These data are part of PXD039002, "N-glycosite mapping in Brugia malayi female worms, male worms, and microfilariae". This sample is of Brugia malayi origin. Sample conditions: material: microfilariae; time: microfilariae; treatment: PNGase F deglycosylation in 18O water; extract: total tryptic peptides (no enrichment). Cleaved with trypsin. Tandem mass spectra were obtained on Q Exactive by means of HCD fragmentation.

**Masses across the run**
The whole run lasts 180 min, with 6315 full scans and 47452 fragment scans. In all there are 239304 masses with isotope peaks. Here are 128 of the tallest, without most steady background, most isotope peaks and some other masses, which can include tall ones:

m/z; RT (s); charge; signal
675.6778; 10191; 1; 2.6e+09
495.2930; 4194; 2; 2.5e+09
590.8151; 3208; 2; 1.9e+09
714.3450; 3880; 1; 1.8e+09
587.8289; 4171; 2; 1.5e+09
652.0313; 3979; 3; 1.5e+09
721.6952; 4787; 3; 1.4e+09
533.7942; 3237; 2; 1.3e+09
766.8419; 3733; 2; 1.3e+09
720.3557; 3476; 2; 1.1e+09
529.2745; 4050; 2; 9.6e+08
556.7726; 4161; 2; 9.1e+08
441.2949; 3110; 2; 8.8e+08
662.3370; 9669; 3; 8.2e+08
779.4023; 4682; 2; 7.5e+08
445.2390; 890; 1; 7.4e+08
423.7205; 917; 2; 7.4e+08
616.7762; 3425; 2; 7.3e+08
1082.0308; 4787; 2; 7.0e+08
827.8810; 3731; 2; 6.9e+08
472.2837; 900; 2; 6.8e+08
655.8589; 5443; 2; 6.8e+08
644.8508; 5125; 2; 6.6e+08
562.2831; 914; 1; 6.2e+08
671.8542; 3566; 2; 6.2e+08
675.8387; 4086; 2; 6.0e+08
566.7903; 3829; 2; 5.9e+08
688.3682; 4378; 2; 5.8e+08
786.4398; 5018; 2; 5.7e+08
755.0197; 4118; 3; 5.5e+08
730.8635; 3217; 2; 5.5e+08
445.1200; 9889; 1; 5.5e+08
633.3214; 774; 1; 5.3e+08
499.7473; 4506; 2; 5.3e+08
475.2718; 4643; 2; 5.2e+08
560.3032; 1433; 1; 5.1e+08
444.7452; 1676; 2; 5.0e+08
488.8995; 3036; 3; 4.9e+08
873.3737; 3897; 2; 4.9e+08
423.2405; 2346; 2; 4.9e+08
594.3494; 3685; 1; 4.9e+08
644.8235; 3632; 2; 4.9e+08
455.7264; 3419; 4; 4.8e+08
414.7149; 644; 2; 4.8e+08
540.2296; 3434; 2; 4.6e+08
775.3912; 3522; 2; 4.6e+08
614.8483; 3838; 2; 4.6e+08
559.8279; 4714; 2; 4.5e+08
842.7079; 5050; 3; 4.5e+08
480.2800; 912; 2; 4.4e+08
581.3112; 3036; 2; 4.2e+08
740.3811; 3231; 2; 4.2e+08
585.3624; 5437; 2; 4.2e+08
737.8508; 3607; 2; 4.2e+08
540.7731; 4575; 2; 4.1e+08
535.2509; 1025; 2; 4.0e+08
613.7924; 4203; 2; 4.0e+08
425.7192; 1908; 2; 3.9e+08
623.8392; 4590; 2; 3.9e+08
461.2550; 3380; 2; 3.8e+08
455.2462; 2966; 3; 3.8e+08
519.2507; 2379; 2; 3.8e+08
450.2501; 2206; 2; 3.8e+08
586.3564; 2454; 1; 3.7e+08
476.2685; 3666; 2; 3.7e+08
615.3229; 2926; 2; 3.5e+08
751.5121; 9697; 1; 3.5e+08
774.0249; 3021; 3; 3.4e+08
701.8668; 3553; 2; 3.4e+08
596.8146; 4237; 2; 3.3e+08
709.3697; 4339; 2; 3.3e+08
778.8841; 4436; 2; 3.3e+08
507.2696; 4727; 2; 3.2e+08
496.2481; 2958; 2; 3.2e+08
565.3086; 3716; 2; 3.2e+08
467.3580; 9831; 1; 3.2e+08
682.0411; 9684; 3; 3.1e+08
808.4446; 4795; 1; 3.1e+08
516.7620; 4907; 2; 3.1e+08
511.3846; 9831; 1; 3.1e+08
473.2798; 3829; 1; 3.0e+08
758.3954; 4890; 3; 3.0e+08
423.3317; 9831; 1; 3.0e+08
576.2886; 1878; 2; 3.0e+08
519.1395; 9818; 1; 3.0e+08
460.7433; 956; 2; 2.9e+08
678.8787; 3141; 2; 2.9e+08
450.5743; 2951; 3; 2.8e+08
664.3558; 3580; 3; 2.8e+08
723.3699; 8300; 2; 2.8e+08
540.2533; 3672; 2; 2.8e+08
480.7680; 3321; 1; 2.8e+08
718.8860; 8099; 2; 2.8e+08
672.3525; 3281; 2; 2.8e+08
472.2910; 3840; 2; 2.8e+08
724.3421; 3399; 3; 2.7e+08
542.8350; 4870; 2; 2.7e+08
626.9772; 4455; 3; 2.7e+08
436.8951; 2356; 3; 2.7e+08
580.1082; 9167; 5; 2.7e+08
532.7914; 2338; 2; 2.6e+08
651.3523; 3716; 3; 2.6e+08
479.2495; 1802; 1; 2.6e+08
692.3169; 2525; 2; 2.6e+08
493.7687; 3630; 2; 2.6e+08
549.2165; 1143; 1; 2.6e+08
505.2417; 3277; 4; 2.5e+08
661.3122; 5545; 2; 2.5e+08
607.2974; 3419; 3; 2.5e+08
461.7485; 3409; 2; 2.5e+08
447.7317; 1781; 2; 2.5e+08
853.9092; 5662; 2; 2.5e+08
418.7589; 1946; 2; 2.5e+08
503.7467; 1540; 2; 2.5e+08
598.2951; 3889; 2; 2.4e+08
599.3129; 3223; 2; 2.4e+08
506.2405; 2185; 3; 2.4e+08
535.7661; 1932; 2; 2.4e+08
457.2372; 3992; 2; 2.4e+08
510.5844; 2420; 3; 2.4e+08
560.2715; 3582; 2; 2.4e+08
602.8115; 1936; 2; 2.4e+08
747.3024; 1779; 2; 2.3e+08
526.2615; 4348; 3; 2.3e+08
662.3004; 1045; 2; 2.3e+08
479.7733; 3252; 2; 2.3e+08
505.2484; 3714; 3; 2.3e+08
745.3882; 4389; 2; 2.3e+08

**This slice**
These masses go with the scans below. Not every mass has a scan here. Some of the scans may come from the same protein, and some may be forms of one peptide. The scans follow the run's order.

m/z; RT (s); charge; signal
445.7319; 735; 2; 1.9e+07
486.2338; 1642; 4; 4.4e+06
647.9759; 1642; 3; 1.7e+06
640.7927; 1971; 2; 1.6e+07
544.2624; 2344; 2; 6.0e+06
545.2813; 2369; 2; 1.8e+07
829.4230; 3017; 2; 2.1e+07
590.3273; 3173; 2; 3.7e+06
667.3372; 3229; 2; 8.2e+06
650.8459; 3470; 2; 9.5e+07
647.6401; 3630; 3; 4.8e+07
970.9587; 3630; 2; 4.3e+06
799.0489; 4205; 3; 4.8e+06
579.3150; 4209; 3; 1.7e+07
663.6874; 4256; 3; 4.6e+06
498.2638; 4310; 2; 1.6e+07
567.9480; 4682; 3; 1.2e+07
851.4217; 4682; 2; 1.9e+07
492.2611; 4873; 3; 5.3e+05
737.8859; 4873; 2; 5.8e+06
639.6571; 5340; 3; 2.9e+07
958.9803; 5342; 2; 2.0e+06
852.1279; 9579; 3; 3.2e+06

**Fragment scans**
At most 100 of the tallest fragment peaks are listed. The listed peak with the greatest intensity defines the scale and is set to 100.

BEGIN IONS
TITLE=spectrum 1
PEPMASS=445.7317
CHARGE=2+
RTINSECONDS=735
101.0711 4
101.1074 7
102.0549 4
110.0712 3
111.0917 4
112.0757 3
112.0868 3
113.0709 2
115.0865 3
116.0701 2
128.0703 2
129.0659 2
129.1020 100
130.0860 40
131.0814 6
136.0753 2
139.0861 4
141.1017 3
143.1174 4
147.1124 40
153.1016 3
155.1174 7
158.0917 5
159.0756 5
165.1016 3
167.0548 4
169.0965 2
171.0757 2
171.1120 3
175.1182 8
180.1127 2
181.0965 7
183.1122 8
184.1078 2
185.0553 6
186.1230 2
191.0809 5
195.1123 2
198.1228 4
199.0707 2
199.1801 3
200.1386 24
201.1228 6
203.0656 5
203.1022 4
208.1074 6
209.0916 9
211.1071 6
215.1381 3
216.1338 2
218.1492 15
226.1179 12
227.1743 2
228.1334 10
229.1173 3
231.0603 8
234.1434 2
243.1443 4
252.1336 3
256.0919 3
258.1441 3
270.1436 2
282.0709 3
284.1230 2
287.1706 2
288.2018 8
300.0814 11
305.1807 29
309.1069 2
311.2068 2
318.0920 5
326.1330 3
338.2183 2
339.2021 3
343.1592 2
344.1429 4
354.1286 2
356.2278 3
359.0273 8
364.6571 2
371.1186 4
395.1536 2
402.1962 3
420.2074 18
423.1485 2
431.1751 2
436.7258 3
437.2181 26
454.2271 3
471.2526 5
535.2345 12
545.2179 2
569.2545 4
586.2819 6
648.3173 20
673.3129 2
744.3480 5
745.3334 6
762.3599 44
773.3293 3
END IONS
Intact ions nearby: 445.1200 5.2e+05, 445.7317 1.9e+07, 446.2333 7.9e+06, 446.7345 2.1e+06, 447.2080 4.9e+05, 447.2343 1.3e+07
Peptide matches:
1) KNLDDSAK (prob. 0.99)
Fragment assignments: 101.1074 [a1], 129.1020 [y1-H2O], 130.0860 [y1-NH3], 131.0814 [int. SA-CO], 147.1124 [y1], 159.0756 [int. SA], 185.0553 [int. DS-H2O], 200.1386 [y2-H2O], 201.1228 [y2-NH3], 203.0656 [int. DS], 218.1492 [y2], 226.1179 [b2-NH3], 228.1334 [int. NL], 229.1173 [int. LD], 231.0603 [int. DD], 243.1443 [b2], 287.1706 [y3-H2O], 300.0814 [int. DDS-H2O], 305.1807 [y3], 318.0920 [int. DDS], 338.2183 [b3-H2O], 339.2021 [b3-NH3], 343.1592 [int. NLD], 344.1429 [int. LDD], 356.2278 [b3], 402.1962 [y4-H2O], 420.2074 [y4], 431.1751 [int. LDDS], 436.7258 [p-H2O^2+], 437.2181 [p-NH3^2+], 454.2271 [b4-NH3], 471.2526 [b4], 535.2345 [y5], 569.2545 [b5-NH3], 586.2819 [b5], 648.3173 [y6], 673.3129 [b6], 744.3480 [b7], 745.3334 [y7-NH3], 762.3599 [y7]

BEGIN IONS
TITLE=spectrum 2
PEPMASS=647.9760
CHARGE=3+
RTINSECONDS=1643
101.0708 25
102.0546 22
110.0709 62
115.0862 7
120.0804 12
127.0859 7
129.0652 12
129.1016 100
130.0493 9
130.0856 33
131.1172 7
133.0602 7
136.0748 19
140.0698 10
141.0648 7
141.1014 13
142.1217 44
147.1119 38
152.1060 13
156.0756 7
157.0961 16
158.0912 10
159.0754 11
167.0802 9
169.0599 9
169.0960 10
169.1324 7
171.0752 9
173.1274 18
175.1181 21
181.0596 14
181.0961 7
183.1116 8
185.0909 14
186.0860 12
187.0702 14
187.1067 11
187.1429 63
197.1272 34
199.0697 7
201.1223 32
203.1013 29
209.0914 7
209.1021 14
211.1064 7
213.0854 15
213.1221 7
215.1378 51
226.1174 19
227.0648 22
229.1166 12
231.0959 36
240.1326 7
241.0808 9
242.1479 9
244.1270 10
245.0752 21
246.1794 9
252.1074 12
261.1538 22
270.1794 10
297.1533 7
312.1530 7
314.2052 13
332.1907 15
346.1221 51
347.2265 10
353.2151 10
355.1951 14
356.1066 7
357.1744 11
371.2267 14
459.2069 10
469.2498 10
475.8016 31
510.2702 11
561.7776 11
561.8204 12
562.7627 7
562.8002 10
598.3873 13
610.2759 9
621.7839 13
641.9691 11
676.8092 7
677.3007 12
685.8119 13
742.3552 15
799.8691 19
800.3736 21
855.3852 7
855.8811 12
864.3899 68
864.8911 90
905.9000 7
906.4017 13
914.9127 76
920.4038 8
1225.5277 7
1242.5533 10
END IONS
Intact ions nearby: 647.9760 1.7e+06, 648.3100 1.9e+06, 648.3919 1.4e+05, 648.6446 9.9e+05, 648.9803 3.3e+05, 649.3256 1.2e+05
Peptide matches:
1) ITEDLQGEEDKTNHANK (prob. 0.99)
Fragment assignments: 101.0708 [immonium Q], 102.0546 [immonium E], 110.0709 [immonium H], 129.1016 [y1-H2O], 130.0856 [y1-NH3], 147.1119 [y1], 187.1429 [a2], 197.1272 [b2-H2O], 215.1378 [b2], 244.1270 [y2-NH3], 261.1538 [y2], 332.1907 [y3], 346.1221 [int. TED], 357.1744 [int. DLQ], 459.2069 [b4], 469.2498 [y4], 610.2759 [y16^3+], 621.7839 [y11^2+], 641.9691 [p-H2O^3+], 676.8092 [y12-H2O^2+], 677.3007 [y12-NH3^2+], 685.8119 [y12^2+], 742.3552 [y13^2+], 799.8691 [y14^2+], 800.3736 [y14^2+ 13C], 855.3852 [y15-H2O^2+], 855.8811 [y15-NH3^2+], 864.3899 [y15^2+], 864.8911 [y15^2+ 13C], 905.9000 [y16-H2O^2+], 906.4017 [y16-NH3^2+], 914.9127 [y16^2+], 1225.5277 [y11-NH3], 1242.5533 [y11]

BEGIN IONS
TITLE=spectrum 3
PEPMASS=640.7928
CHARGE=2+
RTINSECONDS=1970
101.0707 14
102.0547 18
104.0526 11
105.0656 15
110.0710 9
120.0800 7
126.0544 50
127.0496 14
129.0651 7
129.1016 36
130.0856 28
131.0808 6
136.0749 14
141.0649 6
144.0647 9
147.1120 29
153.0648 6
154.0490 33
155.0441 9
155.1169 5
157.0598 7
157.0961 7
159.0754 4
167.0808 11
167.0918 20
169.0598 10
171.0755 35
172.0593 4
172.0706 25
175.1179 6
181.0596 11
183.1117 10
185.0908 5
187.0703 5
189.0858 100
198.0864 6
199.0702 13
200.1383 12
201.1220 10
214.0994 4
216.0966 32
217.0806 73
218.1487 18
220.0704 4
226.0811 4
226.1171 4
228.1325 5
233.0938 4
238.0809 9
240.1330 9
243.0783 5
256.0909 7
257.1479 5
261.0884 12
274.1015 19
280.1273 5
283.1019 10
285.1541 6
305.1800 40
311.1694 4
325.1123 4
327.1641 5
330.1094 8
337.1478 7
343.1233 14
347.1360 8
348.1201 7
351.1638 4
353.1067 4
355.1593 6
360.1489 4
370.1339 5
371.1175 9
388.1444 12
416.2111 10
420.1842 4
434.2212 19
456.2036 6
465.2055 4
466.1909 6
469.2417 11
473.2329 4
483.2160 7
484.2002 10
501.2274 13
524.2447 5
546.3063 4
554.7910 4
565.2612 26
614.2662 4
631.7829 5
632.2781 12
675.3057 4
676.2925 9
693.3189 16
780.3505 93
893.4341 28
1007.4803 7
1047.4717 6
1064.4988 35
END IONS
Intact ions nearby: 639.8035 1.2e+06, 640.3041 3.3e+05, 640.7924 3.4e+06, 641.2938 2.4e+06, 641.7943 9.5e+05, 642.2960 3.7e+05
Peptide matches:
1) SEGNLSQMESAK (prob. 0.99)
Fragment assignments: 101.0707 [immonium Q], 102.0547 [immonium E], 104.0526 [immonium M], 129.1016 [y1-H2O], 130.0856 [y1-NH3], 131.0808 [int. SA-CO], 141.0649 [int. SA-H2O], 147.1120 [y1], 159.0754 [int. SA], 169.0598 [int. EG-H2O], 172.0706 [int. GN], 187.0703 [int. EG], 189.0858 [a2], 198.0864 [int. SQ-H2O], 199.0702 [b2-H2O], 200.1383 [y2-H2O], 201.1220 [y2-NH3], 216.0966 [int. SQ], 217.0806 [b2], 218.1487 [y2], 228.1325 [int. NL], 233.0938 [int. ME-CO], 243.0783 [int. ME-H2O], 256.0909 [b3-H2O], 261.0884 [int. ME], 274.1015 [b3], 285.1541 [int. GNL], 305.1800 [y3], 330.1094 [int. MES-H2O], 347.1360 [int. SQM], 348.1201 [int. MES], 360.1489 [a4], 370.1339 [b4-H2O], 371.1175 [b4-NH3], 388.1444 [b4], 416.2111 [y4-H2O], 434.2212 [y4], 473.2329 [a5], 483.2160 [b5-H2O], 484.2002 [b5-NH3], 501.2274 [b5], 524.2447 [y10-NH3^2+], 565.2612 [y5], 631.7829 [p-H2O^2+], 632.2781 [p-NH3^2+], 675.3057 [y6-H2O], 676.2925 [y6-NH3], 693.3189 [y6], 780.3505 [y7], 893.4341 [y8], 1007.4803 [y9], 1047.4717 [y10-NH3], 1064.4988 [y10]

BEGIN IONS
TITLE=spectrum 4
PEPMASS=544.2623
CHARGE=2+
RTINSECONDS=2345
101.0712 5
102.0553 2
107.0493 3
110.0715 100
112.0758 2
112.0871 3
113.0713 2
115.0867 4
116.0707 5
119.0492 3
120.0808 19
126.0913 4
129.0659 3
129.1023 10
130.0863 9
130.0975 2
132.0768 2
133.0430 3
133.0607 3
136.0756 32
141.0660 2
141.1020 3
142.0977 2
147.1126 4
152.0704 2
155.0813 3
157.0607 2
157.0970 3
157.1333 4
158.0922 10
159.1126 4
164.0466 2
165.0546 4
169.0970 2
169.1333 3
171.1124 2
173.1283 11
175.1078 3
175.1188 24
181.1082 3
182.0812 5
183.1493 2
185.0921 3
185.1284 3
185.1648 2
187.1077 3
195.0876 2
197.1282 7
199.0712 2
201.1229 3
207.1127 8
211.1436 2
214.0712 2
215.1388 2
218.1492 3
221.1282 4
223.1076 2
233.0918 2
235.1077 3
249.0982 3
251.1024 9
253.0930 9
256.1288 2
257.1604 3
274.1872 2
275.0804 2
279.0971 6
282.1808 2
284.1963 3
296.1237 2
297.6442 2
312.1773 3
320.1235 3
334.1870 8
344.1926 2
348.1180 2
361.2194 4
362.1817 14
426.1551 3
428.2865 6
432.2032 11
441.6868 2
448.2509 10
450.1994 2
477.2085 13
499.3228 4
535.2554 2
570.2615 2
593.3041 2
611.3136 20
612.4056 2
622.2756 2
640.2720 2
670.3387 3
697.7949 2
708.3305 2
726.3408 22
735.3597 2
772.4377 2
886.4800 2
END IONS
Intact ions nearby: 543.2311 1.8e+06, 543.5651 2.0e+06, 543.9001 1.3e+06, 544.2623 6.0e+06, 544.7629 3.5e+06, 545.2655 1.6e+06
Peptide matches:
1) [Gln->pyro-Glu]-QLHDYSSVR (prob. 0.99)
Fragment assignments: 101.0712 [immonium Q], 110.0715 [immonium H], 112.0871 [immonium R-NH3], 136.0756 [immonium Y], 158.0922 [y1-NH3], 159.1126 [int. SV-CO], 169.0970 [int. SV-H2O], 175.1188 [y1], 187.1077 [int. SV], 197.1282 [a2], 207.1127 [b2-H2O], 223.1076 [int. YS-CO], 233.0918 [int. YS-H2O], 251.1024 [int. YS], 253.0930 [int. HD], 257.1604 [y2-NH3], 274.1872 [y2], 279.0971 [int. DY], 297.6442 [y5-NH3^2+], 334.1870 [a3], 344.1926 [y3-NH3], 361.2194 [y3], 362.1817 [b3], 432.2032 [y7^2+], 448.2509 [y4], 477.2085 [b4], 535.2554 [p-H2O^2+], 593.3041 [y5-H2O], 611.3136 [y5], 640.2720 [b5], 708.3305 [y6-H2O], 726.3408 [y6]

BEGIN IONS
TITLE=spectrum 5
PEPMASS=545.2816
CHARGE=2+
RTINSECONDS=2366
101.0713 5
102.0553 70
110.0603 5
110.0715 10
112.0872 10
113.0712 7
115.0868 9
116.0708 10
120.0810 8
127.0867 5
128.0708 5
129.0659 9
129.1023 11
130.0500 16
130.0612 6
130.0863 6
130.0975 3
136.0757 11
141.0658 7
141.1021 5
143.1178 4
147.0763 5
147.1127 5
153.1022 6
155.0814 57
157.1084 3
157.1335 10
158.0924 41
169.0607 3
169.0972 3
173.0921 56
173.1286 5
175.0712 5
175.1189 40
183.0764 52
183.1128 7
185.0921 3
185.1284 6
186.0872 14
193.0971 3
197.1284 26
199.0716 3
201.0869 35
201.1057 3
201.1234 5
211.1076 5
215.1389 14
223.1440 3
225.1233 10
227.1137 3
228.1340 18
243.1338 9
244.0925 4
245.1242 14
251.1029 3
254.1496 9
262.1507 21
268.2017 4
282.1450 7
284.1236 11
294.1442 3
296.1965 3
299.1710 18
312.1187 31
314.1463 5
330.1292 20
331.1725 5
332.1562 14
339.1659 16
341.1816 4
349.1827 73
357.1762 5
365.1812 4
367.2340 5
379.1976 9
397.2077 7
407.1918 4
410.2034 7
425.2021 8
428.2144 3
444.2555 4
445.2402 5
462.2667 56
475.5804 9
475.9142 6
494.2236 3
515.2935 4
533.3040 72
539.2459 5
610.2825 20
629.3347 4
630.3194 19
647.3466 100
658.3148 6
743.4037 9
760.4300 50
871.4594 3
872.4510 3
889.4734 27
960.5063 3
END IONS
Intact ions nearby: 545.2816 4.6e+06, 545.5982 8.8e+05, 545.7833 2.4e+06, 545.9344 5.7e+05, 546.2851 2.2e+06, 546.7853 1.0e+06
Peptide matches:
1) EAELNALSSR (prob. 0.99)
Fragment assignments: 102.0553 [a1], 112.0872 [immonium R-NH3], 147.0763 [int. SS-CO], 157.1084 [y1-H2O], 157.1335 [int. AL-CO], 158.0924 [y1-NH3], 173.0921 [a2], 173.1286 [int. LS-CO], 175.0712 [int. SS], 175.1189 [y1], 183.0764 [b2-H2O], 183.1128 [int. LS-H2O], 185.1284 [int. AL], 186.0872 [int. NA], 201.0869 [b2], 201.1234 [int. LS], 215.1389 [int. EL-CO], 225.1233 [int. EL-H2O], 228.1340 [int. LN], 243.1338 [int. EL], 245.1242 [y2-NH3], 262.1507 [y2], 299.1710 [int. LNA], 312.1187 [b3-H2O], 330.1292 [b3], 331.1725 [y3-H2O], 332.1562 [y3-NH3], 339.1659 [int. ELN-H2O], 349.1827 [y3], 357.1762 [int. ELN], 425.2021 [b4-H2O], 428.2144 [int. AELN], 444.2555 [y4-H2O], 445.2402 [y8^2+], 462.2667 [y4], 515.2935 [y5-H2O], 533.3040 [y5], 539.2459 [b5-H2O], 610.2825 [b6-H2O], 629.3347 [y6-H2O], 630.3194 [y6-NH3], 647.3466 [y6], 743.4037 [y7-NH3], 760.4300 [y7], 871.4594 [y8-H2O], 872.4510 [y8-NH3], 889.4734 [y8], 960.5063 [y9]

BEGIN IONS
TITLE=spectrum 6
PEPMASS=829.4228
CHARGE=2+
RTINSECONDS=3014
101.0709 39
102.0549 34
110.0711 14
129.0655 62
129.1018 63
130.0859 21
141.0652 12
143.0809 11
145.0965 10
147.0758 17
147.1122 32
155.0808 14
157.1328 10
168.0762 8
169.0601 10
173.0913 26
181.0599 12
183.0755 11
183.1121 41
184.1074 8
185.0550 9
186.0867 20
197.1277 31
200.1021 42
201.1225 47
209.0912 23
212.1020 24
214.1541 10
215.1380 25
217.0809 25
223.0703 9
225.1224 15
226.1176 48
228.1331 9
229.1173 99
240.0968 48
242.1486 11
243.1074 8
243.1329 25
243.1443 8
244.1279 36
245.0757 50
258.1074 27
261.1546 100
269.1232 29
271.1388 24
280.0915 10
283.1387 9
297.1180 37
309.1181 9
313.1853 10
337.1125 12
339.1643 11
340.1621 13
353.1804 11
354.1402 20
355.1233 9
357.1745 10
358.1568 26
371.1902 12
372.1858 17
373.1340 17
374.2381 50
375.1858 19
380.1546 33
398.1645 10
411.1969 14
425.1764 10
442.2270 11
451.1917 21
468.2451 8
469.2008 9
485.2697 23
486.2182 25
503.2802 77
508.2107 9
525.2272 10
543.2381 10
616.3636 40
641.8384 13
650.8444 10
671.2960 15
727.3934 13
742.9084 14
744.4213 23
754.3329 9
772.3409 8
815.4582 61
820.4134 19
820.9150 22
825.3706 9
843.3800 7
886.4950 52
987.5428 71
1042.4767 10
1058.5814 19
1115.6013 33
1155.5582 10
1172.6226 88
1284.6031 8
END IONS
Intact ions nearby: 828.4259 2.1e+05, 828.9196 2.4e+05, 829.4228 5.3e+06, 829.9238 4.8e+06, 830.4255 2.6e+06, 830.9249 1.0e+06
Peptide matches:
1) LDEQGGATAAQIEINK (prob. 0.50)
2) LDEQGGATAAQIELNK (prob. 0.50)
I/L variants: identical fragment masses.
Fragment assignments under the best match: 101.0709 [immonium Q], 102.0549 [immonium E], 129.0655 [int. GA], 129.1018 [y1-H2O], 130.0859 [y1-NH3], 143.0809 [int. AA], 145.0965 [int. AT-CO], 147.1122 [y1], 155.0808 [int. AT-H2O], 173.0913 [int. AT], 186.0867 [int. QG], 200.1021 [int. AQ], 201.1225 [a2], 214.1541 [int. QI-CO], 215.1380 [int. IE-CO], 217.0809 [int. DE-CO], 225.1224 [int. IE-H2O], 228.1331 [int. IN], 229.1173 [b2], 240.0968 [int. EQ-H2O], 242.1486 [int. QI], 243.1074 [int. QGG], 243.1329 [int. IE], 243.1443 [y2-H2O], 244.1279 [y2-NH3], 245.0757 [int. DE], 258.1074 [int. EQ], 261.1546 [y2], 271.1388 [int. AAQ], 313.1853 [int. AQI], 339.1643 [int. EIN-H2O], 353.1804 [int. QIE-H2O], 355.1233 [int. DEQ-H2O], 357.1745 [int. EIN], 358.1568 [b3], 371.1902 [int. QIE], 372.1858 [int. TAAQ], 373.1340 [int. DEQ], 374.2381 [y3], 442.2270 [int. AQIE], 485.2697 [y4-H2O], 486.2182 [b4], 503.2802 [y4], 525.2272 [b5-H2O], 543.2381 [b5], 616.3636 [y5], 641.8384 [y13-H2O^2+], 650.8444 [y13^2+], 671.2960 [b7], 727.3934 [y6-NH3], 744.4213 [y6], 754.3329 [b8-H2O], 772.3409 [b8], 815.4582 [y7], 820.4134 [p-H2O^2+], 820.9150 [p-H2O^2+ 13C], 825.3706 [b9-H2O], 843.3800 [b9], 886.4950 [y8], 987.5428 [y9], 1042.4767 [b11], 1058.5814 [y10], 1115.6013 [y11], 1155.5582 [b12], 1172.6226 [y12], 1284.6031 [b13]

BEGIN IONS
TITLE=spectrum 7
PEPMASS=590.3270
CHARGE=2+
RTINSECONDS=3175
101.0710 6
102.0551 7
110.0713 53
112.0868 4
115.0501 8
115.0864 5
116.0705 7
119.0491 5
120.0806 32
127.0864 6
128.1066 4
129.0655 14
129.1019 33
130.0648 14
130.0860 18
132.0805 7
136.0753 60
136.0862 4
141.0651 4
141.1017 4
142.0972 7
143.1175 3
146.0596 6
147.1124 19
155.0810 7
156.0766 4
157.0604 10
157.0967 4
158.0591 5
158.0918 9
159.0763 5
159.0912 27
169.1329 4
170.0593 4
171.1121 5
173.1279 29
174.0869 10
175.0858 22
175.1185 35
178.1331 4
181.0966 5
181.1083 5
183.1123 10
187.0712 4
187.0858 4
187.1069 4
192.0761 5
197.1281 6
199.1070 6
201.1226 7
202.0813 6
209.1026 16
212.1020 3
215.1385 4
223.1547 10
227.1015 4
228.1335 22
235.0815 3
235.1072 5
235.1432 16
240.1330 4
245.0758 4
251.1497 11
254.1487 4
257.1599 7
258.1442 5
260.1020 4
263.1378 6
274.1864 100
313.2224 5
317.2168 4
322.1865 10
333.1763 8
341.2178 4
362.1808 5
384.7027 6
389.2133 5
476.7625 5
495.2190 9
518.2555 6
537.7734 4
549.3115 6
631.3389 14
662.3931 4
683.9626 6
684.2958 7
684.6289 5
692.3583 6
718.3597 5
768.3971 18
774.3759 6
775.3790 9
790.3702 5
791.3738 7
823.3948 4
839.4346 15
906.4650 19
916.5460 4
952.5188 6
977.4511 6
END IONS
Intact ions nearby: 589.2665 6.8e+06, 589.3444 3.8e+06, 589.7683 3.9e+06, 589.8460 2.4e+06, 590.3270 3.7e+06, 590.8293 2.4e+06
Peptide matches:
1) AGVLAHLEDVR (prob. 0.99)
Fragment assignments: 101.0710 [a2], 102.0551 [immonium E], 110.0713 [immonium H], 112.0868 [immonium R-NH3], 129.0655 [b2], 158.0918 [y1-NH3], 175.1185 [y1], 228.1335 [b3], 257.1599 [y2-NH3], 274.1864 [y2], 313.2224 [a4], 322.1865 [int. LAH], 341.2178 [b4], 384.7027 [y6^2+], 389.2133 [y3], 476.7625 [y8^2+], 495.2190 [int. HLED], 518.2555 [y4], 549.3115 [b6], 631.3389 [y5], 662.3931 [b7], 768.3971 [y6], 839.4346 [y7], 906.4650 [b9], 952.5188 [y8]

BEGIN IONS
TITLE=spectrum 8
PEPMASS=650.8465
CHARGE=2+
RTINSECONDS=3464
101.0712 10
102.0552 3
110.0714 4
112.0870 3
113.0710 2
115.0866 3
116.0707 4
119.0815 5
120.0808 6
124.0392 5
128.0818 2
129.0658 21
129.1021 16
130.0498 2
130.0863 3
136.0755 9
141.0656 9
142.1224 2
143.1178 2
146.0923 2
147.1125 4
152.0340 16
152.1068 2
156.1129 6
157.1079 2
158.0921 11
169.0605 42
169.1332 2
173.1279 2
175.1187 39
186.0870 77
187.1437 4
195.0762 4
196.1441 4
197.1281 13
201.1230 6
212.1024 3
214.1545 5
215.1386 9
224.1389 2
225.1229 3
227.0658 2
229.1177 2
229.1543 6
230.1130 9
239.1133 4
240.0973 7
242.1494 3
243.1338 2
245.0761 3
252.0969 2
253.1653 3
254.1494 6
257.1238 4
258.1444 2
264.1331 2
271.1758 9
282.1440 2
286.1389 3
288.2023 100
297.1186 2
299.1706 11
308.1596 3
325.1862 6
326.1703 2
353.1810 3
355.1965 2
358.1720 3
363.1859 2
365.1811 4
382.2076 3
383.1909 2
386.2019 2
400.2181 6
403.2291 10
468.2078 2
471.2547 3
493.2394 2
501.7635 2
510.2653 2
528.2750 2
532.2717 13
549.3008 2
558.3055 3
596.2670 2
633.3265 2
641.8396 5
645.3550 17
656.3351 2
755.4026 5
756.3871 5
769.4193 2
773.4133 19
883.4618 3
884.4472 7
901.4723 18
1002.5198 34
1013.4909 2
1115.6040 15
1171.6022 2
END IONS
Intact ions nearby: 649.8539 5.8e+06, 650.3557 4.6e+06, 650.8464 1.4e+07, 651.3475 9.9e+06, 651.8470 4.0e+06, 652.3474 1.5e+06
Peptide matches:
1) GQLTQQIEDIR (prob. 0.99)
Fragment assignments: 101.0712 [immonium Q], 102.0552 [immonium E], 112.0870 [immonium R-NH3], 157.1079 [y1-H2O], 158.0921 [a2], 169.0605 [b2-NH3], 175.1187 [y1], 186.0870 [b2], 187.1437 [int. LT-CO], 197.1281 [int. LT-H2O], 201.1230 [int. DI-CO], 212.1024 [int. TQ-H2O], 214.1545 [int. QL-CO], 215.1386 [int. LT], 225.1229 [int. IE-H2O], 227.0658 [int. ED-H2O], 229.1177 [int. DI], 230.1130 [int. TQ], 242.1494 [int. QL], 243.1338 [int. IE], 245.0761 [int. ED], 257.1238 [int. QQ], 271.1758 [a3], 282.1440 [b3-NH3], 288.2023 [y2], 299.1706 [b3], 358.1720 [int. TQQ], 382.2076 [b4-H2O], 383.1909 [b4-NH3], 386.2019 [y3-NH3], 400.2181 [b4], 403.2291 [y3], 471.2547 [int. QLTQ], 501.7635 [y8^2+], 510.2653 [b5-H2O], 528.2750 [b5], 532.2717 [y4], 549.3008 [y9-H2O^2+], 558.3055 [y9^2+], 641.8396 [p-H2O^2+], 645.3550 [y5], 656.3351 [b6], 755.4026 [y6-H2O], 756.3871 [y6-NH3], 769.4193 [b7], 773.4133 [y6], 883.4618 [y7-H2O], 884.4472 [y7-NH3], 901.4723 [y7], 1002.5198 [y8], 1013.4909 [b9], 1115.6040 [y9]

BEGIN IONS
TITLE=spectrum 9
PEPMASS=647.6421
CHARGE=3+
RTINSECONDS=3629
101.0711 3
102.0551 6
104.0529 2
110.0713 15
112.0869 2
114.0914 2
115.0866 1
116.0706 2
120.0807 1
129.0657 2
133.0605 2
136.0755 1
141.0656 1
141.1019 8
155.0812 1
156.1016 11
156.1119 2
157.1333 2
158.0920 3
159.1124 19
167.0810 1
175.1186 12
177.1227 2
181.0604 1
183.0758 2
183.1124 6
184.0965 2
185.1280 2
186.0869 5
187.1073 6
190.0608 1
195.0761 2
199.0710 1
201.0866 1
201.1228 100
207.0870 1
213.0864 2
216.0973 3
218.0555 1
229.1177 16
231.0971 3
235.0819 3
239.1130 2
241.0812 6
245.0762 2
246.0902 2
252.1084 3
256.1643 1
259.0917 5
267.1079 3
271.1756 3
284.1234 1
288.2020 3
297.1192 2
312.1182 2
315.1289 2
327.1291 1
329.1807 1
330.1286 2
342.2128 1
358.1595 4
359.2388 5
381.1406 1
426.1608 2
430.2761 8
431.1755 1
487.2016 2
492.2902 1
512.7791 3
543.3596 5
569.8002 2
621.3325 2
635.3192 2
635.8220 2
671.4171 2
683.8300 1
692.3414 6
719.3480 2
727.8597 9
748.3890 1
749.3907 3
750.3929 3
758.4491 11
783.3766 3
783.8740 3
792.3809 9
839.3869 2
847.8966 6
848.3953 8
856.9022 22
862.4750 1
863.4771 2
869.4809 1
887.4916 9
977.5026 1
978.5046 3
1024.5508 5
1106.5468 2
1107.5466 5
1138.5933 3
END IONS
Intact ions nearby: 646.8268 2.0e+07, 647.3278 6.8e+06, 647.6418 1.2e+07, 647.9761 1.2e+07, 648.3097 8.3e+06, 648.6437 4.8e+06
Peptide matches:
1) DIEEANMNHESQLAALR (prob. 0.99)
Fragment assignments: 101.0711 [immonium Q], 102.0551 [immonium E], 104.0529 [immonium M], 110.0713 [immonium H], 112.0869 [immonium R-NH3], 157.1333 [int. LA-CO], 158.0920 [y1-NH3], 175.1186 [y1], 183.0758 [int. EA-H2O], 185.1280 [int. LA], 186.0869 [int. AN], 201.0866 [int. EA], 201.1228 [a2], 216.0973 [int. SQ], 229.1177 [b2], 231.0971 [int. EE-CO], 239.1130 [int. HE-CO], 241.0812 [int. EE-H2O], 246.0902 [int. NM], 252.1084 [int. NH], 256.1643 [int. LAA], 259.0917 [int. EE], 267.1079 [int. HE], 271.1756 [y2-NH3], 288.2020 [y2], 297.1192 [int. EAN-H2O], 312.1182 [int. EEA-H2O], 315.1289 [int. EAN], 329.1807 [int. SQL], 330.1286 [int. EEA], 342.2128 [y3-NH3], 358.1595 [b3], 359.2388 [y3], 430.2761 [y4], 487.2016 [b4], 512.7791 [y9^2+], 543.3596 [y5], 569.8002 [y10^2+], 635.3192 [y11^2+], 635.8220 [y11^2+ 13C], 671.4171 [y6], 683.8300 [y12-NH3^2+], 692.3414 [y12^2+], 719.3480 [y13-NH3^2+], 727.8597 [y13^2+], 758.4491 [y7], 783.3766 [y14-H2O^2+], 783.8740 [y14-NH3^2+], 792.3809 [y14^2+], 847.8966 [y15-H2O^2+], 848.3953 [y15-NH3^2+], 856.9022 [y15^2+], 869.4809 [y8-H2O], 887.4916 [y8], 1024.5508 [y9], 1138.5933 [y10]

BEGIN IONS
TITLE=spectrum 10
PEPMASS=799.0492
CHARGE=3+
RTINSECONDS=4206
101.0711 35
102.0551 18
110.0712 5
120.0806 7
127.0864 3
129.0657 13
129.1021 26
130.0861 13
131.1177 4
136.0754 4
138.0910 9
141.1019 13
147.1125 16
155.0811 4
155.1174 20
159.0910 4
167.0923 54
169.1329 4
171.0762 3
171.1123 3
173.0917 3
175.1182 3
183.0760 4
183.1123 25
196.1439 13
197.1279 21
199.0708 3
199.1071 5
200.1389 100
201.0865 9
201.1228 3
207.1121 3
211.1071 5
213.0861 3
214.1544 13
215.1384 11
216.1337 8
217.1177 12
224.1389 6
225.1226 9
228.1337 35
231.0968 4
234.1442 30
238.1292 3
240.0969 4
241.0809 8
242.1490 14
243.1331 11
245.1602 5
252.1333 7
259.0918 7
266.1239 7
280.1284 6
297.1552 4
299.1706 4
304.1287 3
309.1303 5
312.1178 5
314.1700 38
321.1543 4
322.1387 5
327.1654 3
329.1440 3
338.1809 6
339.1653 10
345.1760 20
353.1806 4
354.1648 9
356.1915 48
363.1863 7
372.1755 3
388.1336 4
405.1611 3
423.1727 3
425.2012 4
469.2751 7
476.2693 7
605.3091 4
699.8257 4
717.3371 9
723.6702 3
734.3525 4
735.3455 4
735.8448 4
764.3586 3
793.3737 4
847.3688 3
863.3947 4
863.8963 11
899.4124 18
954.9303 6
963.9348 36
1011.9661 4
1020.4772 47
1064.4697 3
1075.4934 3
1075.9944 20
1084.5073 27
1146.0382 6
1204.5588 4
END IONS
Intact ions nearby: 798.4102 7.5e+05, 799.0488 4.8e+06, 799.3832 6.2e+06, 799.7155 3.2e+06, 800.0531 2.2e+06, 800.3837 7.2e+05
Peptide matches:
1) NLQIEAEQAH[Carbamidomethyl]NNLEEEIESK (prob. 0.90)
Fragment assignments: 101.0711 [immonium Q], 102.0551 [immonium E], 110.0712 [immonium H], 129.1021 [y1-H2O], 130.0861 [y1-NH3], 147.1125 [y1], 173.0917 [y3-H2O^2+], 183.0760 [int. EA-H2O], 200.1389 [a2], 201.0865 [int. EA], 211.1071 [b2-NH3], 214.1544 [int. LQ-CO], 215.1384 [int. IE-CO], 216.1337 [y2-H2O], 217.1177 [y2-NH3], 225.1226 [int. IE-H2O], 228.1337 [b2], 231.0968 [int. EE-CO], 234.1442 [y2], 238.1292 [int. AH[Carbamidomethyl]-CO], 241.0809 [int. EE-H2O], 242.1490 [int. LQ], 243.1331 [int. IE], 259.0918 [int. EE], 266.1239 [int. AH[Carbamidomethyl]], 309.1303 [int. H[Carbamidomethyl]N], 314.1700 [int. IEA], 329.1440 [int. AEQ], 338.1809 [b3-H2O], 339.1653 [b3-NH3], 345.1760 [y3-H2O], 354.1648 [int. LEE-H2O], 356.1915 [b3], 363.1863 [y3], 372.1755 [int. LEE], 388.1336 [int. EEE], 423.1727 [int. H[Carbamidomethyl]NN], 469.2751 [b4], 476.2693 [y4], 605.3091 [y5], 699.8257 [y11^2+], 734.3525 [y6], 735.3455 [y12^2+], 735.8448 [y12^2+ 13C], 793.3737 [p-NH3^3+], 863.3947 [y7], 863.8963 [y14^2+], 899.4124 [y15^2+], 954.9303 [y16-H2O^2+], 963.9348 [y16^2+], 1011.9661 [y17-NH3^2+], 1020.4772 [y17^2+], 1075.4934 [y18-H2O^2+], 1075.9944 [y18-NH3^2+], 1084.5073 [y18^2+], 1204.5588 [y10]

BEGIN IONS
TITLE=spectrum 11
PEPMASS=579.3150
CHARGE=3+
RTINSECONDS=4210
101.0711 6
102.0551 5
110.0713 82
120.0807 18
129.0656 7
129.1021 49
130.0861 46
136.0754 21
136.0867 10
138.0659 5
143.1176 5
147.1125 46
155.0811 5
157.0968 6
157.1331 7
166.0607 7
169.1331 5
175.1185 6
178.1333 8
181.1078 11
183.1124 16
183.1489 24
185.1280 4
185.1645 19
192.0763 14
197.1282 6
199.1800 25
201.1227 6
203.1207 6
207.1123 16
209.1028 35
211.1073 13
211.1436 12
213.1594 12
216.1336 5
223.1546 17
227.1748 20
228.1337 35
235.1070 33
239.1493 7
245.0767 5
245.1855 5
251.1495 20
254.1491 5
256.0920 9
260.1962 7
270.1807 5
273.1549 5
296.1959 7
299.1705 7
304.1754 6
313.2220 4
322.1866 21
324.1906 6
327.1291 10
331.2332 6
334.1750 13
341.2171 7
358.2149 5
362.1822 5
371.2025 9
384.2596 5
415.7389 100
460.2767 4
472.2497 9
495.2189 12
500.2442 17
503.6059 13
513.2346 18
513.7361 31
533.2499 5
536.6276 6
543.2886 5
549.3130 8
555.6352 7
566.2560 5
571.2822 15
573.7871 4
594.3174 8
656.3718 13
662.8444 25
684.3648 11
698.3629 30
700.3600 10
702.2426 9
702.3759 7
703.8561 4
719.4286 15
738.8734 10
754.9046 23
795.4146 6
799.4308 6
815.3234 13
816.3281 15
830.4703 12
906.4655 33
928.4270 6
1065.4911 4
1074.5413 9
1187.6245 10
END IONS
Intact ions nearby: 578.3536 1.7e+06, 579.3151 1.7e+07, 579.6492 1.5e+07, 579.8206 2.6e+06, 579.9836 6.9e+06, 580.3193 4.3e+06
Against scan 7, the neutral mass is about 556.28 Da heavier. The peaks in common include that scan's b2, b3, b4, b6 and b9. Moved by the same mass, divided by the ion's charge: that scan's y2 to 830.4703 (y7 here), y4 to 1074.5413 (y9 here), y5 to 1187.6245 (y10 here), y6^2+ to 662.8444 (y11^2+ here), y8^2+ to 754.9046 (y13^2+ here).
Peptide matches:
1) AGVLAHLEDVRDEALK (prob. 0.99)
Fragment assignments: 101.0711 [a2], 102.0551 [immonium E], 110.0713 [immonium H], 129.0656 [b2], 129.1021 [y1-H2O], 130.0861 [y1-NH3], 147.1125 [y1], 228.1337 [b3], 260.1962 [y2], 270.1807 [int. GVL], 313.2220 [y3-H2O], 322.1866 [int. LAH], 331.2332 [y3], 341.2171 [b4], 371.2025 [int. DVR], 415.7389 [y7^2+], 460.2767 [y4], 495.2189 [int. HLED], 500.2442 [int. EDVR], 503.6059 [y13^3+], 536.6276 [y14^3+], 549.3130 [b6], 555.6352 [y15^3+], 594.3174 [y10^2+], 662.8444 [y11^2+], 698.3629 [y12^2+], 738.8734 [b14^2+], 754.9046 [y13^2+], 795.4146 [b15^2+], 830.4703 [y7], 906.4655 [b9], 1074.5413 [y9], 1187.6245 [y10]

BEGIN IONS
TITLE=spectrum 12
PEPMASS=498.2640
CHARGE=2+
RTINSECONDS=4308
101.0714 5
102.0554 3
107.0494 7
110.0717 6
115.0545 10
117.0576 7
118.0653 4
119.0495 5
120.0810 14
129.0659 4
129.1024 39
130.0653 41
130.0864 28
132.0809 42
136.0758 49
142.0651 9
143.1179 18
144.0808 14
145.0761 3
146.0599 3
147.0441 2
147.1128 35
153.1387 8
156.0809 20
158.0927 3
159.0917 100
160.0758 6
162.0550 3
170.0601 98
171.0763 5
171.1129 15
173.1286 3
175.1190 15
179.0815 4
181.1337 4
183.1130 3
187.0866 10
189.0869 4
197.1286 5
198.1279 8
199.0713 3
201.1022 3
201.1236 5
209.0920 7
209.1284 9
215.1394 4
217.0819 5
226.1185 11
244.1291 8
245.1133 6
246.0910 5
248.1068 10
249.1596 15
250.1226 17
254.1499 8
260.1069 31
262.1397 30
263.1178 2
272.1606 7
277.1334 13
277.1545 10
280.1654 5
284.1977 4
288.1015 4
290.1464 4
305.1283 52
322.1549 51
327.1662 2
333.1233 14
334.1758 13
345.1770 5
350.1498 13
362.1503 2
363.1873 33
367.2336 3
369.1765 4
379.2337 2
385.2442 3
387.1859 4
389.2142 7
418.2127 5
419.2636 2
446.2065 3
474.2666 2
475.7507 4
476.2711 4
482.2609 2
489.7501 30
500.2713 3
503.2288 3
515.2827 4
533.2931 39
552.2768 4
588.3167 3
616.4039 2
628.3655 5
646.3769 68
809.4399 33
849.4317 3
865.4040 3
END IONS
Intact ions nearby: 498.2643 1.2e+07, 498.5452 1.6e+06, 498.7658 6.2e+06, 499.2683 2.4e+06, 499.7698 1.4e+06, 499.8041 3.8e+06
Peptide matches:
1) WYLGLTDK (prob. 0.99)
Fragment assignments: 129.1024 [y1-H2O], 130.0864 [y1-NH3], 136.0758 [immonium Y], 143.1179 [int. LG-CO], 147.1128 [y1], 159.0917 [immonium W], 171.1129 [int. LG], 189.0869 [int. TD-CO], 197.1286 [int. LT-H2O], 199.0713 [int. TD-H2O], 215.1394 [int. LT], 217.0819 [int. TD], 244.1291 [y2-H2O], 245.1133 [y2-NH3], 249.1596 [int. YL-CO], 254.1499 [int. GLT-H2O], 262.1397 [y2], 272.1606 [int. GLT], 277.1545 [int. YL], 284.1977 [int. LGL], 322.1549 [a2], 334.1758 [int. YLG], 345.1770 [y3-H2O], 350.1498 [b2], 363.1873 [y3], 385.2442 [int. LGLT], 387.1859 [int. GLTD], 476.2711 [y4], 489.7501 [p-NH3^2+], 515.2827 [y5-H2O], 533.2931 [y5], 628.3655 [y6-H2O], 646.3769 [y6], 809.4399 [y7]

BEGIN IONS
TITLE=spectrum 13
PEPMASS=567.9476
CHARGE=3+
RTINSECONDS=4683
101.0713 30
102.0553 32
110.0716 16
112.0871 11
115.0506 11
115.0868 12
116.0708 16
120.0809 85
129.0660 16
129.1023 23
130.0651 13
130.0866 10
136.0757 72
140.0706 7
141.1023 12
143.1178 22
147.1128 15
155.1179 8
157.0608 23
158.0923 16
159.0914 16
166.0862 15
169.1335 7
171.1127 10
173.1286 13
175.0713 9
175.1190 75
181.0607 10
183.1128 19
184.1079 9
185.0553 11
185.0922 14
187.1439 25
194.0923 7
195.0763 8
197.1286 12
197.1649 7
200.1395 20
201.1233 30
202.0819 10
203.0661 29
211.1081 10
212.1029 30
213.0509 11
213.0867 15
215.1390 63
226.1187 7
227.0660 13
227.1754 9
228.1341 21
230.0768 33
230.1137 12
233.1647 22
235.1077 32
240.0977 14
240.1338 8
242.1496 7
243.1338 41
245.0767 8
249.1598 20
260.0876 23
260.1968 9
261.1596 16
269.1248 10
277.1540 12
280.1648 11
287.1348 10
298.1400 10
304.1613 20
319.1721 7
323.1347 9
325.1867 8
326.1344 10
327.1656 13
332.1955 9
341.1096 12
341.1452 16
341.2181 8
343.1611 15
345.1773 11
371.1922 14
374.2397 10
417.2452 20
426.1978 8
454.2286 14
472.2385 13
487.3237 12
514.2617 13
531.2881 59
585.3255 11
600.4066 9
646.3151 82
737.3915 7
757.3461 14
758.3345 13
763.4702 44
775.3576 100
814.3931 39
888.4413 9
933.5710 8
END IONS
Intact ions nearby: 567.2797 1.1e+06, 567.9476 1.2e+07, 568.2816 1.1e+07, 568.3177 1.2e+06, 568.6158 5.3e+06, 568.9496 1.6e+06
Peptide matches:
1) LEQTLNDLEDNLER (prob. 0.99)
Fragment assignments: 101.0713 [immonium Q], 102.0553 [immonium E], 112.0871 [immonium R-NH3], 158.0923 [y1-NH3], 175.1190 [y1], 215.1390 [a2], 243.1338 [b2], 287.1348 [y2-NH3], 304.1613 [y2], 343.1611 [int. LND], 371.1922 [b3], 417.2452 [y3], 454.2286 [b4-H2O], 472.2385 [b4], 514.2617 [y4-NH3], 531.2881 [y4], 585.3255 [b5], 646.3151 [y5], 757.3461 [y6-H2O], 758.3345 [y6-NH3], 775.3576 [y6], 814.3931 [b7], 888.4413 [y7]

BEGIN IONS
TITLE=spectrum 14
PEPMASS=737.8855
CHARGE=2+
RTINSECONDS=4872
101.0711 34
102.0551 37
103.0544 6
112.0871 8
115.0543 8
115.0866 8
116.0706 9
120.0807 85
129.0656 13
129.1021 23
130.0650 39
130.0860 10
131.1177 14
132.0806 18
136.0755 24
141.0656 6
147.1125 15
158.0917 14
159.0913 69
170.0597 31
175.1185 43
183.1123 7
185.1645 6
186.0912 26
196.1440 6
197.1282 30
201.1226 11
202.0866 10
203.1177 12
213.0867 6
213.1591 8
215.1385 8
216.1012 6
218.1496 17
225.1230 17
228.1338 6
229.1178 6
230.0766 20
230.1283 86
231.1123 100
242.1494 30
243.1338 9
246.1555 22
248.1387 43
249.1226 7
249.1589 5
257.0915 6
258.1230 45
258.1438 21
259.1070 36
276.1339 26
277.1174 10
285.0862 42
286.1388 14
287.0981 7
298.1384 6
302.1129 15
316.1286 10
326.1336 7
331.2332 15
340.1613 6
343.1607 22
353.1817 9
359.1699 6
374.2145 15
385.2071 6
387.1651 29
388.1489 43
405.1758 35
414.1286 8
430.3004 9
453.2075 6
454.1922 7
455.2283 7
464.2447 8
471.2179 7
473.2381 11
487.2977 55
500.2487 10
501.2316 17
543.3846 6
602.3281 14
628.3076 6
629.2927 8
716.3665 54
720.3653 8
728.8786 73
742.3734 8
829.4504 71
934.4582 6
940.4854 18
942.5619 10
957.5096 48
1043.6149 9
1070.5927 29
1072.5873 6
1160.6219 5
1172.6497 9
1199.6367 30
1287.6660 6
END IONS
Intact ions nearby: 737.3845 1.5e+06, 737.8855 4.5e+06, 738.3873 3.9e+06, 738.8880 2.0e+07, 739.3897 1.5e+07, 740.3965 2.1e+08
Peptide matches:
1) QFELQLNDLQAR (prob. 0.99)
Fragment assignments: 101.0711 [a1], 102.0551 [immonium E], 112.0871 [immonium R-NH3], 120.0807 [immonium F], 158.0917 [y1-NH3], 175.1185 [y1], 201.1226 [int. DL-CO], 215.1385 [int. EL-CO], 225.1230 [int. EL-H2O], 228.1338 [int. LN], 229.1178 [int. DL], 230.0766 [int. ND], 242.1494 [int. LQ], 243.1338 [int. EL], 246.1555 [y2], 248.1387 [a2], 249.1226 [int. FE-CO], 258.1230 [b2-H2O], 259.1070 [b2-NH3], 276.1339 [b2], 277.1174 [int. FE], 343.1607 [int. LND], 374.2145 [y3], 387.1651 [b3-H2O], 388.1489 [b3-NH3], 405.1758 [b3], 471.2179 [int. QLND], 487.2977 [y4], 500.2487 [b4-H2O], 501.2316 [b4-NH3], 602.3281 [y5], 628.3076 [b5-H2O], 629.2927 [b5-NH3], 716.3665 [y6], 728.8786 [p-H2O^2+], 742.3734 [b6-NH3], 829.4504 [y7], 940.4854 [y8-NH3], 957.5096 [y8], 1070.5927 [y9], 1199.6367 [y10]

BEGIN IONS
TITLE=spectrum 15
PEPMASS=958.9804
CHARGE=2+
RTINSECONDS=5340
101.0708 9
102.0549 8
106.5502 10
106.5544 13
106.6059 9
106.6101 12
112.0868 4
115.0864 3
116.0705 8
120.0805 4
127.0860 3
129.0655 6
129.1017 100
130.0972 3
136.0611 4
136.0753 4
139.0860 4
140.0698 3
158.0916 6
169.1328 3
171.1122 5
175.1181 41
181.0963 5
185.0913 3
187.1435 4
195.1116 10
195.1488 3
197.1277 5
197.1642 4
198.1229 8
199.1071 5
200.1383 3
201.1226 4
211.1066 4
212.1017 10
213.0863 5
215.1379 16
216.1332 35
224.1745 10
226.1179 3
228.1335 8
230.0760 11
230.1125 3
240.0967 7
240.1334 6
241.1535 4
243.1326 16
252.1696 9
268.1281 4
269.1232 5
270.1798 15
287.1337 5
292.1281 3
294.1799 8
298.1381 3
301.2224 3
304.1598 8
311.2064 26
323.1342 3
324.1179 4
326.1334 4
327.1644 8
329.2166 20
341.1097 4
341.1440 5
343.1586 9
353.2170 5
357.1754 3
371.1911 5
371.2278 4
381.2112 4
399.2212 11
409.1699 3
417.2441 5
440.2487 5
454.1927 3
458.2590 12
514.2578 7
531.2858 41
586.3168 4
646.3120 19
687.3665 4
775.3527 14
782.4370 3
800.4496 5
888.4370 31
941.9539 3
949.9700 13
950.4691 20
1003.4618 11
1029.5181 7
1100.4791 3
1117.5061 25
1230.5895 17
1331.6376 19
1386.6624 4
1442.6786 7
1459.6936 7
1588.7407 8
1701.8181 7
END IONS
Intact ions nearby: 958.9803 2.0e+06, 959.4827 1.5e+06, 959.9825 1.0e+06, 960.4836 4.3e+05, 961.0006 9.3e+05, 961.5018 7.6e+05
Relative to scan 13, the neutral mass is about 215.13 Da heavier. The peaks in common include scan 13's y1, y2, y3, y4, y5, y6 and y7. Shifted by that mass: scan 13's b2 to 458.2590 (b4 here), b3 to 586.3168 (b5 here), b4 to 687.3665 (b6 here), b5 to 800.4496 (b7 here), b7 to 1029.5181 (b9 here).
Peptide matches:
1) SKLEQTLNDLEDNLER (prob. 0.99)
Fragment assignments: 101.0708 [immonium Q], 102.0549 [immonium E], 112.0868 [immonium R-NH3], 158.0916 [y1-NH3], 175.1181 [y1], 187.1435 [int. TL-CO], 197.1277 [int. TL-H2O], 198.1229 [b2-H2O], 199.1071 [b2-NH3], 200.1383 [int. LN-CO], 212.1017 [int. QT-H2O], 215.1379 [int. TL], 216.1332 [b2], 228.1335 [int. LN], 230.0760 [int. ND], 230.1125 [int. QT], 243.1326 [int. LE], 287.1337 [y2-NH3], 301.2224 [a3], 304.1598 [y2], 311.2064 [b3-H2O], 329.2166 [b3], 343.1586 [int. LND], 353.2170 [int. KLE-H2O], 357.1754 [int. NLE], 371.1911 [int. LEQ], 371.2278 [int. KLE], 417.2441 [y3], 440.2487 [b4-H2O], 458.2590 [b4], 514.2578 [y4-NH3], 531.2858 [y4], 586.3168 [b5], 646.3120 [y5], 687.3665 [b6], 775.3527 [y6], 782.4370 [b7-H2O], 800.4496 [b7], 888.4370 [y7], 949.9700 [p-H2O^2+], 950.4691 [p-NH3^2+], 1003.4618 [y8], 1029.5181 [b9], 1100.4791 [y9-NH3], 1117.5061 [y9], 1230.5895 [y10], 1331.6376 [y11], 1386.6624 [b12], 1442.6786 [y12-NH3], 1459.6936 [y12], 1588.7407 [y13], 1701.8181 [y14]

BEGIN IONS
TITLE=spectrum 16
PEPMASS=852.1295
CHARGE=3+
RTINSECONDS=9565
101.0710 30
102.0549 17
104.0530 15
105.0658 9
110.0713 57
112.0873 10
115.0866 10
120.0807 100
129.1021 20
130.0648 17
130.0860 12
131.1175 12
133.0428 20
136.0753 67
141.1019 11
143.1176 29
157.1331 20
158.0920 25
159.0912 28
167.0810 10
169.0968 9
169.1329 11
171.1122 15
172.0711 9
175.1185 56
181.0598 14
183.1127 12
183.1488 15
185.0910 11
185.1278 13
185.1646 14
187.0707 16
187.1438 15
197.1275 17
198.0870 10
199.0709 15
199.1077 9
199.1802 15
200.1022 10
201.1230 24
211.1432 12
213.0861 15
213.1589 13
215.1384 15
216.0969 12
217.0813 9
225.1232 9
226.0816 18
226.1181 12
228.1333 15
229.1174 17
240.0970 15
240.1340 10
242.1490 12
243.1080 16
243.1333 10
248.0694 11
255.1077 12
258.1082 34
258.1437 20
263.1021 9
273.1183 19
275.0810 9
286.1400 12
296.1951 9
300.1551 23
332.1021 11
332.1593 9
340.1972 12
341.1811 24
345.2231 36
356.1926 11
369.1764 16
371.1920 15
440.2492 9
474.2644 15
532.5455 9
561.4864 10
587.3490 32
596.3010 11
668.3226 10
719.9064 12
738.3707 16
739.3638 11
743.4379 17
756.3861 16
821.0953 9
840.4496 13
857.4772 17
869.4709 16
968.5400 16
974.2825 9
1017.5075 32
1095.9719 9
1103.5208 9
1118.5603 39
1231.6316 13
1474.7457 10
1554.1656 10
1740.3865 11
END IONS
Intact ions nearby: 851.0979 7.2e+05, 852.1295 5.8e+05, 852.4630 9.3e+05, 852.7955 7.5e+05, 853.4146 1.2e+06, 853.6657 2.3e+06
Peptide matches:
1) QSGLLDAALVLNQLTC[Carbamidomethyl]NGVLEGIR (prob. 0.99)
Fragment assignments: 101.0710 [a1], 102.0549 [immonium E], 112.0873 [immonium R-NH3], 133.0428 [immonium C(cam)], 158.0920 [y1-NH3], 175.1185 [y1], 198.0870 [b2-H2O], 199.0709 [b2-NH3], 216.0969 [b2], 240.1340 [int. SGL-H2O], 255.1077 [b3-H2O], 258.1082 [int. DAA], 258.1437 [int. SGL], 273.1183 [b3], 300.1551 [int. LDA], 332.1021 [int. C[Carbamidomethyl]NG], 345.2231 [y3], 356.1926 [int. LNQ], 369.1764 [b4-NH3], 371.1920 [int. LDAA], 474.2644 [y4], 587.3490 [y5], 596.3010 [b6-H2O], 668.3226 [b7-NH3], 738.3707 [b8-H2O], 739.3638 [b8-NH3], 743.4379 [y7], 756.3861 [b8], 840.4496 [y8-NH3], 857.4772 [y8], 869.4709 [b9], 968.5400 [b10], 1017.5075 [y9], 1118.5603 [y10], 1231.6316 [y11]

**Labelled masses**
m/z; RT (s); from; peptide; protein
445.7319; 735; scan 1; KNLDDSAK; Myosin heavy chain B (MHC B), putative (A0A4E9FJB5)
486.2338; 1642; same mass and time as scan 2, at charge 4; ITEDLQGEEDKTNHANK; Myosin heavy chain B (MHC B), putative (A0A4E9FJB5)
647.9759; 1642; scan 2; ITEDLQGEEDKTNHANK; Myosin heavy chain B (MHC B), putative (A0A4E9FJB5)
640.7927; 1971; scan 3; SEGNLSQMESAK; Myosin heavy chain B (MHC B), putative (A0A4E9FJB5)
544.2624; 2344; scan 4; [Gln->pyro-Glu]-QLHDYSSVR; Myosin heavy chain B (MHC B), putative (A0A4E9FJB5)
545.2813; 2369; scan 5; EAELNALSSR; Myosin heavy chain B (MHC B), putative (A0A4E9FJB5)
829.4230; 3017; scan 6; LDEQGGATAAQIEINK (I or L uncertain); Myosin heavy chain B (MHC B), putative (A0A4E9FJB5)
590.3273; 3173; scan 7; AGVLAHLEDVR; Myosin heavy chain B (MHC B), putative (A0A4E9FJB5)
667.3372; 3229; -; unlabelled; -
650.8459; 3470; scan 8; GQLTQQIEDIR; Myosin heavy chain B (MHC B), putative (A0A4E9FJB5)
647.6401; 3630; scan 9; DIEEANMNHESQLAALR; Myosin heavy chain B (MHC B), putative (A0A4E9FJB5)
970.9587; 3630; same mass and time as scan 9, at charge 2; DIEEANMNHESQLAALR; Myosin heavy chain B (MHC B), putative (A0A4E9FJB5)
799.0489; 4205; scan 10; NLQIEAEQAH[Carbamidomethyl]NNLEEEIESK; Myosin heavy chain B (MHC B), putative (A0A4E9FJB5)
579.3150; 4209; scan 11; AGVLAHLEDVRDEALK; Myosin heavy chain B (MHC B), putative (A0A4E9FJB5)
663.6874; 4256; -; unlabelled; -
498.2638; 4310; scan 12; WYLGLTDK; Myosin heavy chain B (MHC B), putative (A0A4E9FJB5)
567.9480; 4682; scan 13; LEQTLNDLEDNLER; Myosin heavy chain B (MHC B), putative (A0A4E9FJB5)
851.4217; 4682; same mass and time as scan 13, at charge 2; LEQTLNDLEDNLER; Myosin heavy chain B (MHC B), putative (A0A4E9FJB5)
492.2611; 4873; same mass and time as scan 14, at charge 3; QFELQLNDLQAR; Myosin heavy chain B (MHC B), putative (A0A4E9FJB5)
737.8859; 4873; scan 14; QFELQLNDLQAR; Myosin heavy chain B (MHC B), putative (A0A4E9FJB5)
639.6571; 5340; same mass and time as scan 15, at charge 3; SKLEQTLNDLEDNLER; Myosin heavy chain B (MHC B), putative (A0A4E9FJB5)
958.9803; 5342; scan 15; SKLEQTLNDLEDNLER; Myosin heavy chain B (MHC B), putative (A0A4E9FJB5)
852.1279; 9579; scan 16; QSGLLDAALVLNQLTC[Carbamidomethyl]NGVLEGIR; Myosin heavy chain B (MHC B), putative (A0A4E9FJB5)

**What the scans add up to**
- Scans 1, 2, 3, 4, 5, 6, 7, 8, 9, 10, 11, 12, 13, 14, 15 and 16: 16 peptides of Myosin heavy chain B (MHC B), putative (Bm3307, A0A4E9FJB5). These scans cover residues 692-715, 781-796, 808-815, 885-892, 915-926, 1020-1036, 1039-1054, 1098-1107, 1164-1179, 1191-1207, 1265-1276, 1283-1291, 1320-1330 and 1349-1368 of its 1970 residues.